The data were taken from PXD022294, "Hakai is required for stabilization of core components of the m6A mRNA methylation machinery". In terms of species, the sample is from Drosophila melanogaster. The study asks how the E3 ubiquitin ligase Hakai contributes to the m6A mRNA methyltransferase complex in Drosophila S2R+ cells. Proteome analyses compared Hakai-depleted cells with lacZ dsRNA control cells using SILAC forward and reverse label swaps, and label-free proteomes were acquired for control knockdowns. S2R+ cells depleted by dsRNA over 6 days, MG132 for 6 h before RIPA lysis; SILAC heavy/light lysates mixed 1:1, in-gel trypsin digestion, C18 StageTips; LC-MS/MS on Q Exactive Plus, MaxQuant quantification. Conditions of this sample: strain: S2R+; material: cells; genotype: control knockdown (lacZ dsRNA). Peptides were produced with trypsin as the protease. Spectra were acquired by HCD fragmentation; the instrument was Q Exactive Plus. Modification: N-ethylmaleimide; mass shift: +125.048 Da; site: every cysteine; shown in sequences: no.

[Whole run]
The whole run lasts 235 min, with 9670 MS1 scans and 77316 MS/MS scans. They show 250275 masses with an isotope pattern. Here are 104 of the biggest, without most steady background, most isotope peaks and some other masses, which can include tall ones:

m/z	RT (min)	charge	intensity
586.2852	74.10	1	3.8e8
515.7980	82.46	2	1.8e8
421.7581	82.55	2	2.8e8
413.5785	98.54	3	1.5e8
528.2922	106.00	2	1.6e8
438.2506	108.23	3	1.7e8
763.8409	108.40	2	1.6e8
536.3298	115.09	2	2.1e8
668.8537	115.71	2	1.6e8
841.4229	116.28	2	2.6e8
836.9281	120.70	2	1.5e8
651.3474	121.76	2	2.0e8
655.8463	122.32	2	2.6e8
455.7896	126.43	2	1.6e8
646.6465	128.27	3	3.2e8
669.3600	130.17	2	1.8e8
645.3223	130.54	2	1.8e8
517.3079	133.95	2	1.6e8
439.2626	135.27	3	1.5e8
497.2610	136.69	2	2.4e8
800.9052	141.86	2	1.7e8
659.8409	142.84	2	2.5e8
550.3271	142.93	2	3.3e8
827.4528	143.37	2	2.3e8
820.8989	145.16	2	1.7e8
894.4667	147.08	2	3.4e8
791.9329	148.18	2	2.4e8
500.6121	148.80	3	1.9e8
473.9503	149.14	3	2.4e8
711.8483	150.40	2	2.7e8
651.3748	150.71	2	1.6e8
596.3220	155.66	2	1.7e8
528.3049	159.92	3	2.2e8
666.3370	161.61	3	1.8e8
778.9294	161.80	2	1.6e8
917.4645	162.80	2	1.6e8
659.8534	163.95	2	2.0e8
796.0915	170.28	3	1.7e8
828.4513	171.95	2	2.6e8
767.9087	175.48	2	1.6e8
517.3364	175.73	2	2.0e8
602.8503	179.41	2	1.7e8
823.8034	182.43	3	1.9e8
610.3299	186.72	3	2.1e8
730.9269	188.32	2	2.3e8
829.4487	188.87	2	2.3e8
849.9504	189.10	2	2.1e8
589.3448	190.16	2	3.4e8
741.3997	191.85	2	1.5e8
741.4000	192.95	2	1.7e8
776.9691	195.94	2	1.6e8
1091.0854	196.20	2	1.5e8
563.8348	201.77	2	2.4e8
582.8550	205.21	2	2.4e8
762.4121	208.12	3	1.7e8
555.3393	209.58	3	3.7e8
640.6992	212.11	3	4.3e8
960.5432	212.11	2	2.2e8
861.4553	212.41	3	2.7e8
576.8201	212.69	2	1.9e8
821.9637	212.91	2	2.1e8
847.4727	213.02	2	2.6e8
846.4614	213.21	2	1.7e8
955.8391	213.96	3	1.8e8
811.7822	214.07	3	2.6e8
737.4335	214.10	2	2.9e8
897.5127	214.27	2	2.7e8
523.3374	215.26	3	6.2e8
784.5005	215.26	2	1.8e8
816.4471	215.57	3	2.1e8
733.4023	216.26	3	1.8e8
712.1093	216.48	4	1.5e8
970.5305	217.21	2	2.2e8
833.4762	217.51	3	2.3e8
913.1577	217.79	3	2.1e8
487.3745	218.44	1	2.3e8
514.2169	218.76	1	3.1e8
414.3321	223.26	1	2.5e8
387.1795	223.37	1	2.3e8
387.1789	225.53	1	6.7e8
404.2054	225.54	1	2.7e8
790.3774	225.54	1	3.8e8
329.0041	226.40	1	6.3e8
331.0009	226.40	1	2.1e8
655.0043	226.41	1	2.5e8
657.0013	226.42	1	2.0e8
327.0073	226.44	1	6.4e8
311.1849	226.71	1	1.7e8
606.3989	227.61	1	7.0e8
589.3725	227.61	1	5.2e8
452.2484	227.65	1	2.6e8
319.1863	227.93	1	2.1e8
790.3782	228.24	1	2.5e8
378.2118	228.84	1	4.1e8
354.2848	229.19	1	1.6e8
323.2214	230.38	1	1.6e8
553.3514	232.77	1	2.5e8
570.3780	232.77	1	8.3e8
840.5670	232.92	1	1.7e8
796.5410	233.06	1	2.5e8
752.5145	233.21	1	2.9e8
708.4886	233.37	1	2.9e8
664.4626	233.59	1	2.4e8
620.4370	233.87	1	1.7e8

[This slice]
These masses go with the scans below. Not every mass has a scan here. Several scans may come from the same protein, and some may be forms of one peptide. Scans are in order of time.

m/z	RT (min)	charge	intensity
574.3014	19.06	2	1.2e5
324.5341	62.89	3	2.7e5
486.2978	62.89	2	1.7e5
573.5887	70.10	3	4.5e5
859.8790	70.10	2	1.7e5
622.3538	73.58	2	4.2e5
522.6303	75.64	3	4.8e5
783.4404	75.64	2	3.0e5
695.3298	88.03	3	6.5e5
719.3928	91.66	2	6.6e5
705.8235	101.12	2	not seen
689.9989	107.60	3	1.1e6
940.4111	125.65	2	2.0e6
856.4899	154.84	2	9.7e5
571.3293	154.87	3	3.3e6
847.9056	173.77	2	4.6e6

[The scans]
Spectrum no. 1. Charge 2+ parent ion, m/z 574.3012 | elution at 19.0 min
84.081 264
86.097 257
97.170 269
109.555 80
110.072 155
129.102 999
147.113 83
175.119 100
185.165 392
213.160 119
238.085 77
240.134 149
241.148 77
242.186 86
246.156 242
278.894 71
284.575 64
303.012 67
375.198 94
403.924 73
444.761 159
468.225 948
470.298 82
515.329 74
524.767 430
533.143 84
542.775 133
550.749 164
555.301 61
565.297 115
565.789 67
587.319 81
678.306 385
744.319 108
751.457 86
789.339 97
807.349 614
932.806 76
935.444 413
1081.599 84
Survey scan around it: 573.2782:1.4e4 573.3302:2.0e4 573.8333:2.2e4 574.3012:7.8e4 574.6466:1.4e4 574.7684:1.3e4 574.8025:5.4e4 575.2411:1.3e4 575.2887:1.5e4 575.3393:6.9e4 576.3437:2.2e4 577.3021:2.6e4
Fragment assignments: y1 +R (175.12), y2 +A (246.16), y3 +E (375.20), y6 +TSD (678.31), y7 +E (807.35), y8 +K (935.44), y8^2 (468.23), y9^2 +L (524.77), b2 +VL (213.16), b4 +KE (470.30), y7-H2O (789.34), a2 (185.17), precursor-H2O^2 (565.30), precursor-NH3^2 (565.79), internal LK (242.19), immonium K-NH3 (84.08), immonium L/I (86.10)
Leading candidate: VLKETSDEAR
Confidence in the match: high, 99%
Other contenders: none
Protein: Mitochondrial proton/calcium exchanger protein (Letm1, P91927)

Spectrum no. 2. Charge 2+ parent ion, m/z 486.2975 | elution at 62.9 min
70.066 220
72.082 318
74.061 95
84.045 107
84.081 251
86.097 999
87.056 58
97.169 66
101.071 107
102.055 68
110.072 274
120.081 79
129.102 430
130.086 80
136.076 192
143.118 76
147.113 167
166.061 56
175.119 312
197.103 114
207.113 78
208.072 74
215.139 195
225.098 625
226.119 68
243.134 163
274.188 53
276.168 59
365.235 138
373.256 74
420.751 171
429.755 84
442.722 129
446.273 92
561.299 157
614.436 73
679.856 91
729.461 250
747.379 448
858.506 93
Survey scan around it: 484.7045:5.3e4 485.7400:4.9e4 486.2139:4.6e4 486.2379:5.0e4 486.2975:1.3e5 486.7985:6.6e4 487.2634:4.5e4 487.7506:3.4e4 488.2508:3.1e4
Fragment assignments: y1 +R (175.12), y2 +V (274.19), y3 +V (373.26), y5 +KL (614.44), y6 +D (729.46), y6^2 (365.24), y7 +E (858.51), y7^2 (429.76), b2 +IE (243.13), y7-H2O^2 (420.75), a2 (215.14), immonium V (72.08), immonium E-H2O (84.05), immonium K-NH3 (84.08), immonium L/I (86.10), immonium E (102.06)
Leading candidate: IEDKLVVR
Confidence in the match: high, 99%
Other contenders: none
Protein: Coatomer subunit delta (deltaCOP, Q9W555)

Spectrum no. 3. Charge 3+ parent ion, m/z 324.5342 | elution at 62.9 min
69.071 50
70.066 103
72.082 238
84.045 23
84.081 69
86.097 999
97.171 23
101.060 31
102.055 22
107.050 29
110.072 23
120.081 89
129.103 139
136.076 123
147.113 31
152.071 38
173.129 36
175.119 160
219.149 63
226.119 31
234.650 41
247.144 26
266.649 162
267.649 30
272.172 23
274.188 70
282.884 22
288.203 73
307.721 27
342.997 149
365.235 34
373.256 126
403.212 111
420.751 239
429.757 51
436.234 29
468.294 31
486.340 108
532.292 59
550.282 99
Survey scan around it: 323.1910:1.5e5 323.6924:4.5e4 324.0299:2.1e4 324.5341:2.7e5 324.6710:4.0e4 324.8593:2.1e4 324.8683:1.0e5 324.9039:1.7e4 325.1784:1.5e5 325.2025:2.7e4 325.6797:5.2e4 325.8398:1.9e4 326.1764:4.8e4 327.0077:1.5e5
Same neutral mass as scan 2, in a different charge state and at about the same time. Recurring here: that scan's y1, y2, y3, y6^2 and y7^2.
Fragment assignments: y1 +R (175.12), y2 +V (274.19), y3 +V (373.26), y4 +L (486.34), y5^2 +K (307.72), y6^2 +D (365.24), y7^2 +E (429.76), y7-H2O^2 (420.75), immonium V (72.08), immonium E-H2O (84.05), immonium K-NH3 (84.08), immonium L/I (86.10), immonium E (102.06)
Leading candidate: IEDKLVVR
Confidence in the match: high, 99%
Other contenders: none
Protein: Coatomer subunit delta (deltaCOP, Q9W555)

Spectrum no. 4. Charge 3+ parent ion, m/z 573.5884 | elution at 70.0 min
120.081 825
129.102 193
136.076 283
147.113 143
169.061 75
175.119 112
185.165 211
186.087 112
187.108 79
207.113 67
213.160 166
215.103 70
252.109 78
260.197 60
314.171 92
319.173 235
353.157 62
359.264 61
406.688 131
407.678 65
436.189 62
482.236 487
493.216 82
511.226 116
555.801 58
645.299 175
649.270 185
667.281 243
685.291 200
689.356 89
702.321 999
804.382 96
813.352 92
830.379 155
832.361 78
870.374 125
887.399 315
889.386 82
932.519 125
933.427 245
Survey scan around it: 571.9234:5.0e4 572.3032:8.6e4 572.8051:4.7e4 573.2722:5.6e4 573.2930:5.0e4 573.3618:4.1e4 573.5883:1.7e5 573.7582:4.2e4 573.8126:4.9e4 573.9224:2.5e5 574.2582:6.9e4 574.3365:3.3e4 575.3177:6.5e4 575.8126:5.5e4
Fragment assignments: y1 +R (175.12), y3 +GS (319.17), y4 +Y (482.24), y5 +Y (645.30), y6 +G (702.32), y7 +Q (830.38), y8 +G (887.40), b3 +GGH (252.11), b4 +T (353.16), b6 +SA (511.23), b8 +SS (685.29), b9 +F (832.36), b10 +G (889.39), y7-NH3 (813.35), y7-H2O^2 (406.69), y8-NH3 (870.37), b6-H2O (493.22), b8-H2O (667.28), b9-H2O^2 (407.68), b10-H2O^2 (436.19), internal GQ (186.09), immonium F (120.08), immonium Y (136.08)
Leading candidate: GGHTSASSFGQGYYGSR
Confidence in the match: high, 99%
Other contenders: none
Protein: Uncharacterized protein, isoform A (Dmel\CG8001, Q9W091)

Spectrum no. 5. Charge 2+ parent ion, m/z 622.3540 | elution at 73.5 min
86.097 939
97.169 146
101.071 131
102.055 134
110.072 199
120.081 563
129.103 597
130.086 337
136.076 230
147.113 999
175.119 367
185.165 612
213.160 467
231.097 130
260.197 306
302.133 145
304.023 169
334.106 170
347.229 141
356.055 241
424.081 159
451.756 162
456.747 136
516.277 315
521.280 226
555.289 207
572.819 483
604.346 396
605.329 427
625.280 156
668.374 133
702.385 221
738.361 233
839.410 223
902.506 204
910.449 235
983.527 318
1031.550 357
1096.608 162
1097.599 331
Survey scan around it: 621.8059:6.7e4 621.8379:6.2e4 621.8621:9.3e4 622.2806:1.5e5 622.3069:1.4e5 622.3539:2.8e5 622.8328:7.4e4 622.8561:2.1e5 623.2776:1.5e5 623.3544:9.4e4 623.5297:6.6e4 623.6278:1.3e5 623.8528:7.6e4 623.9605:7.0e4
Fragment assignments: y1 +K (147.11), y2 +I (260.20), y6 (702.39), y8 +SI (902.51), y8^2 (451.76), y9 +E (1031.55), y9^2 (516.28), y10^2 +L (572.82), b2 +VL (213.16), b10 (1097.60), y1-H2O (129.10), y1-NH3 (130.09), a2 (185.17), immonium L/I (86.10), immonium E (102.06)
Leading candidate: VLESIGRDNIK
Confidence in the match: high, 99%
Other contenders: none
Protein: Mitochondrial proton/calcium exchanger protein (Letm1, P91927)

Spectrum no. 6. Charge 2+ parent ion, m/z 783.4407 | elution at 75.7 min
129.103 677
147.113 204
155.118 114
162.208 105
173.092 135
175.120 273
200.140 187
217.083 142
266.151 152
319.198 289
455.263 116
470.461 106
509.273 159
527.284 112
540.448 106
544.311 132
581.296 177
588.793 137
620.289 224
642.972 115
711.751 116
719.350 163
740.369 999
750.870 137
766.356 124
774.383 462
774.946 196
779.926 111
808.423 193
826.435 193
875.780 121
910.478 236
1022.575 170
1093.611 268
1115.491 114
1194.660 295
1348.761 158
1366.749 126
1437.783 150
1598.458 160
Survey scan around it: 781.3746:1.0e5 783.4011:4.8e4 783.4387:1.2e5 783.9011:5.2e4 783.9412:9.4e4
Fragment assignments: y1 +K (147.11), y3 +TA (319.20), y10 (1022.58), y11 +A (1093.61), y12 +T (1194.66), y14 +TA (1366.75), y15 +A (1437.78), b2 +KA (200.14), b6 (544.31), y1-H2O (129.10), b5-H2O (455.26), b6-NH3 (527.28)
Leading candidate: KATATASTLSTTITAK
Confidence in the match: fairly high, 90%
Other contenders: none
Protein: Mitochondrial proton/calcium exchanger protein (Letm1, P91927)

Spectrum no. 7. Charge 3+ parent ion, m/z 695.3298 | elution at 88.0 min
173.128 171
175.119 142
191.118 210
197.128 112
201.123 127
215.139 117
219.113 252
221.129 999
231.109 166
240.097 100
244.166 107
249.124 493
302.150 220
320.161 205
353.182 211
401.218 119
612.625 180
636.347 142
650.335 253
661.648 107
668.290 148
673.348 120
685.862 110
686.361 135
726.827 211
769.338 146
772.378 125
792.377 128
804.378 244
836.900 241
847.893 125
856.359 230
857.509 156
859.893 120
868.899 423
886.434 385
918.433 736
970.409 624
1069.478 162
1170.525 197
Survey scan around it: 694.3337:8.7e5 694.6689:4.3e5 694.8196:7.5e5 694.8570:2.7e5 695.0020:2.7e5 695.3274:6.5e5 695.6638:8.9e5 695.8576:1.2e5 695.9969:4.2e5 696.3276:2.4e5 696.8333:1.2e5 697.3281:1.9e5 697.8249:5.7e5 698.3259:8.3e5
Fragment assignments: y1 +R (175.12), y5 (636.35), y11^2 (673.35), y13^2 +M[+15.9949]D (804.38), y14^2 +E (868.90), y15^2 +V (918.43), y15^3 (612.63), y16^3 +F (661.65), b2 +TF (249.12), y13-CH4SO^2 (772.38), y14-CH4SO^2 (836.90), y14-H2O^2 (859.89), y15-CH4SO^2 (886.43), a2 (221.13)
Leading candidate: TFVEM[+15.9949]DSHEEKVYQAVR
Confidence in the match: fairly high, 90%
Other contenders: none
Protein: Coatomer subunit delta (deltaCOP, Q9W555)

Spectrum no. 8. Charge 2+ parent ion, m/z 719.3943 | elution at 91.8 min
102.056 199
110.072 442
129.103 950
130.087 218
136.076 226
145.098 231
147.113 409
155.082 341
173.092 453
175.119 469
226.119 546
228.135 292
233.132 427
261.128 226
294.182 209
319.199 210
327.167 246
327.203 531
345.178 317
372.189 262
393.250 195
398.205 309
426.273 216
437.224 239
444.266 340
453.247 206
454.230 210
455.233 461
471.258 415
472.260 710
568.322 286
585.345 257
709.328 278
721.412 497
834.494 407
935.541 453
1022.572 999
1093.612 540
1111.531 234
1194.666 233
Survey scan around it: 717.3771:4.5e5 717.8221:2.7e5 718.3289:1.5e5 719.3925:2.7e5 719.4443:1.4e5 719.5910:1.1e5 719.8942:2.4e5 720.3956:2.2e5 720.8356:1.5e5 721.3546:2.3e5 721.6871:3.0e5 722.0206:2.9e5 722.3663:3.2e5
Against scan 6, this peptide measures about 128.09 Da lighter. Shared peaks include scan 6's y1, y3, y10, y11 and y12.
Fragment assignments: y1 +K (147.11), y3 +TA (319.20), y7 (721.41), y8 +L (834.49), y9 +T (935.54), y10 +S (1022.57), y11 +A (1093.61), y12 +T (1194.67), b2 +AT (173.09), b4 +AT (345.18), y1-H2O (129.10), y1-NH3 (130.09), b2-H2O (155.08), b3-H2O (226.12), b4-H2O (327.17), b5-H2O (398.21), a2 (145.10)
Leading candidate: ATATASTLSTTITAK
Confidence in the match: high, 99%
Other contenders: none
Protein: Mitochondrial proton/calcium exchanger protein (Letm1, P91927)

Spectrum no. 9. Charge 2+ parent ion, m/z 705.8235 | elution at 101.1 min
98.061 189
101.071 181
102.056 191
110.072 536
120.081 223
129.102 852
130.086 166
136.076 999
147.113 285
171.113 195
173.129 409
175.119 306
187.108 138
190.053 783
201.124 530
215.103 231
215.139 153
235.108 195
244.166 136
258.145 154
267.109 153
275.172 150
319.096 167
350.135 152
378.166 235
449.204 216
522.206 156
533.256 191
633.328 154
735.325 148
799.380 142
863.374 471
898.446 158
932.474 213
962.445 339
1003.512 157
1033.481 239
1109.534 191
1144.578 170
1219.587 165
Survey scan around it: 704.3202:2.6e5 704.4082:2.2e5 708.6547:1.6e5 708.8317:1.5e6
Fragment assignments: y1 +K (147.11), y3 +M[+15.9949]C (522.21), y6 +NQV (863.37), y7 +V (962.45), y8 +A (1033.48), b2 +VD (215.10), b3 +Y (378.17), b4 +A (449.20), y1-H2O (129.10), y1-NH3 (130.09), y6-CH4SO (799.38), y7-CH4SO (898.45), a2 (187.11), internal DYA (350.14), immonium Q (101.07), immonium Y (136.08)
Leading candidate: VDYAVNQVM[+15.9949]CK
Confidence in the match: high, 99%
Other contenders: none
Protein: Uncharacterized protein, isoform A (Dmel\CG8001, Q9W091)

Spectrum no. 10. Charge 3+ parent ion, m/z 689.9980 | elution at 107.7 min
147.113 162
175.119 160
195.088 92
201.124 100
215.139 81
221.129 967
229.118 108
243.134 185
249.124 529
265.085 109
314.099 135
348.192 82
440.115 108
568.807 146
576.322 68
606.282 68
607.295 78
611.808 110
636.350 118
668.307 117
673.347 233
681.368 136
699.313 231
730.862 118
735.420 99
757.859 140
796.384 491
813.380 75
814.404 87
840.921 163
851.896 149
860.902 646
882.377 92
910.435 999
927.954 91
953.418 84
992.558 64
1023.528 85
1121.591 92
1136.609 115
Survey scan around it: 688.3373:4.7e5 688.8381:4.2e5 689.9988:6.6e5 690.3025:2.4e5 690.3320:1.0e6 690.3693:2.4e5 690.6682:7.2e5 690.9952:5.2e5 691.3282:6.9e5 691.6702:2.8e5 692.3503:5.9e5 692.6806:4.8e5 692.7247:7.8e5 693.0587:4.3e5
Relative to scan 7, this peptide measures about 16.00 Da lighter. Recurring here: that scan's b2, y1, y5 and y11^2. Moved by the same mass, divided by the ion's charge: scan 7's y13^2 to 796.38, y14^2 to 860.90, y15^2 to 910.44, y15^3 to 607.30.
Fragment assignments: y1 +R (175.12), y5 (636.35), y6 +V (735.42), y8 +EK (992.56), y9 +E (1121.59), y11^2 +SH (673.35), y12^2 +D (730.86), y13^2 +M (796.38), y14^2 +E (860.90), y15^2 +V (910.44), y15^3 (607.30), b2 +TF (249.12), b3 +V (348.19), y14-H2O^2 (851.90), a2 (221.13), internal VE-CO (201.12), internal VE (229.12)
Leading candidate: TFVEMDSHEEKVYQAVR
Confidence in the match: high, 99%
Other contenders: none
Protein: Coatomer subunit delta (deltaCOP, Q9W555)

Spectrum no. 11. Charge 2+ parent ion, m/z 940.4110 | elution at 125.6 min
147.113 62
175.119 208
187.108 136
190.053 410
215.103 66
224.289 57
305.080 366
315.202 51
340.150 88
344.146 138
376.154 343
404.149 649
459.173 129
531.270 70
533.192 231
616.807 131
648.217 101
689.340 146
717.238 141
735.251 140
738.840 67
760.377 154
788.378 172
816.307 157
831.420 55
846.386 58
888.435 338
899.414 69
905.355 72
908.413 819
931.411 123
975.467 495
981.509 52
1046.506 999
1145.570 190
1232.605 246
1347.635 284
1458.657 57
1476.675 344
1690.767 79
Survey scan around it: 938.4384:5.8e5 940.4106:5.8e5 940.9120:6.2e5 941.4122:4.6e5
Fragment assignments: y1 +R (175.12), y3 +CK (531.27), y5 +SA (689.34), y6 +A (760.38), y7 +A (831.42), y8 +G (888.44), y9 +S (975.47), y10 +A (1046.51), y11 +V (1145.57), y12 +S (1232.61), y12^2 (616.81), y13 +D (1347.64), y14 +E (1476.68), y14^2 (738.84), y15^2 +V (788.38), y16 +D (1690.77), b1 +[+42.0106]-M[+15.9949] (190.05), b2 +D (305.08), b3 +V (404.15), b4 +E (533.19), b5 +D (648.22), b6 +S (735.25), b8 +VA (905.36), y14-H2O (1458.66), b3-CH4SO (340.15), b6-H2O (717.24), b7-H2O (816.31), a3 (376.15), precursor-CH4SO^2 (908.41), precursor-H2O^2 (931.41), internal SV (187.11), internal DV (215.10), internal DVE (344.15), internal DVED (459.17)
Leading candidate: [+42.0106]-M[+15.9949]DVEDSVASGAASACKR
Confidence in the match: high, 99%
Other contenders: none
Protein: Uncharacterized protein, isoform A (Dmel\CG8001, Q9W091)

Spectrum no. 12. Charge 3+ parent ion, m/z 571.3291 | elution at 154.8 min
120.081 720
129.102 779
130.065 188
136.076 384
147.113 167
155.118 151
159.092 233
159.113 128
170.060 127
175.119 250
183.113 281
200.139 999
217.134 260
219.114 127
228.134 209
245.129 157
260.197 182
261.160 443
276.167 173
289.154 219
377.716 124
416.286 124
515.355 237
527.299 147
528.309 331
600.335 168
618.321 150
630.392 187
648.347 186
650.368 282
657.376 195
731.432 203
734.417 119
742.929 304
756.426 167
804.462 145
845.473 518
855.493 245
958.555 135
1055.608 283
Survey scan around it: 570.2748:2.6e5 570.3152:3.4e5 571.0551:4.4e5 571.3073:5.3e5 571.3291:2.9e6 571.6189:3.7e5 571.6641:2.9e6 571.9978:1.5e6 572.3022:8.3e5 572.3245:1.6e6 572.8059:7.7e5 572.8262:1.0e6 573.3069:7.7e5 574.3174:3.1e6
Fragment assignments: y1 +K (147.11), y2 +L (260.20), y4 +GV (416.29), y5 +V (515.36), y7 +TD (731.43), y8 +N (845.47), y9 +L (958.56), y10 +P (1055.61), y10^2 (528.31), y12^2 +PF (650.37), y14^2 +GK (742.93), b2 +NL (228.13), b6 (657.38), b7^2 +P (377.72), y1-H2O (129.10), y14-NH3^2 (734.42), a2 (200.14), internal PF-CO (217.13), internal PF (245.13), immonium F (120.08)
Leading candidate: NLGKPFPLNTDVGVLK
Confidence in the match: high, 99%
Other contenders: none
Protein: Coatomer subunit delta (deltaCOP, Q9W555)

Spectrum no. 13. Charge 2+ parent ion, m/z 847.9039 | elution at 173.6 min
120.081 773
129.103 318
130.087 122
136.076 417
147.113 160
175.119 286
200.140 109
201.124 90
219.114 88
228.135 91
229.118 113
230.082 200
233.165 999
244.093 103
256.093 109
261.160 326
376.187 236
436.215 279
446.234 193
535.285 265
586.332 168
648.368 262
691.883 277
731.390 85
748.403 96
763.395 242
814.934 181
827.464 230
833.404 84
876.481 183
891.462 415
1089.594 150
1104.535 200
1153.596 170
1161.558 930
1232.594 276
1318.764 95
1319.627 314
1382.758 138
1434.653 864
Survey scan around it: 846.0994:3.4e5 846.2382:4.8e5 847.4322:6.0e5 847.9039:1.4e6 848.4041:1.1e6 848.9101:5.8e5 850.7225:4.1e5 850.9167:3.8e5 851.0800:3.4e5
Fragment assignments: y1 +R (175.12), y4 +SSS (436.22), y5 +V (535.29), y6 +I (648.37), y7 +D (763.40), y8 +L (876.48), y9 +C (1104.54), y10 +G (1161.56), y11 +A (1232.59), y12 +S (1319.63), y13 +D (1434.65), b2 +FI (261.16), b3 +D (376.19), a2 (233.17), internal ID-CO (201.12), internal ID (229.12), immonium F (120.08)
Leading candidate: FIDSAGCLDIVSSSR
Confidence in the match: high, 99%
Other contenders: none
Protein: Uncharacterized protein, isoform A (Dmel\CG8001, Q9W091)

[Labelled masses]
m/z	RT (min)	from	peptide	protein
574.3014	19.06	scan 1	VLKETSDEAR	Letm1
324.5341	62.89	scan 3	IEDKLVVR	deltaCOP
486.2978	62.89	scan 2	IEDKLVVR	deltaCOP
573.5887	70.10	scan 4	GGHTSASSFGQGYYGSR	Uncharacterized protein, isoform A (Q9W091)
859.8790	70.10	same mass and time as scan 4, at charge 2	GGHTSASSFGQGYYGSR	Uncharacterized protein, isoform A (Q9W091)
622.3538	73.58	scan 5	VLESIGRDNIK	Letm1
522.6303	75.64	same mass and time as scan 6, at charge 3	KATATASTLSTTITAK	Letm1
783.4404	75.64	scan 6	KATATASTLSTTITAK	Letm1
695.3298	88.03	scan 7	TFVEM[+15.9949]DSHEEKVYQAVR	deltaCOP
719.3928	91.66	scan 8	ATATASTLSTTITAK	Letm1
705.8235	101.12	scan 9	VDYAVNQVM[+15.9949]CK	Uncharacterized protein, isoform A (Q9W091)
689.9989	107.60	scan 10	TFVEMDSHEEKVYQAVR	deltaCOP
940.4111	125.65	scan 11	[+42.0106]-M[+15.9949]DVEDSVASGAASACKR	Uncharacterized protein, isoform A (Q9W091)
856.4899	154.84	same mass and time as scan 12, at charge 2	NLGKPFPLNTDVGVLK	deltaCOP
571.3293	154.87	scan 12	NLGKPFPLNTDVGVLK	deltaCOP
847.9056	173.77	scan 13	FIDSAGCLDIVSSSR	Uncharacterized protein, isoform A (Q9W091)

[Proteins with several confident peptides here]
- Scans 1, 5, 6 and 8: 4 peptides of Mitochondrial proton/calcium exchanger protein (Letm1, P91927). These scans cover residues 762-771, 798-808 and 995-1010 of its 1013 residues.
- Scans 2, 3, 7, 10 and 12: 3 peptides of Coatomer subunit delta (deltaCOP, Q9W555). These scans cover residues 132-148, 298-305 and 368-383 of its 532 residues.
- Scans 4, 9, 11 and 13: 4 peptides of Uncharacterized protein, isoform A (Dmel\CG8001, Q9W091). These scans cover residues 1-17, 256-266, 294-310 and 377-391 of its 748 residues.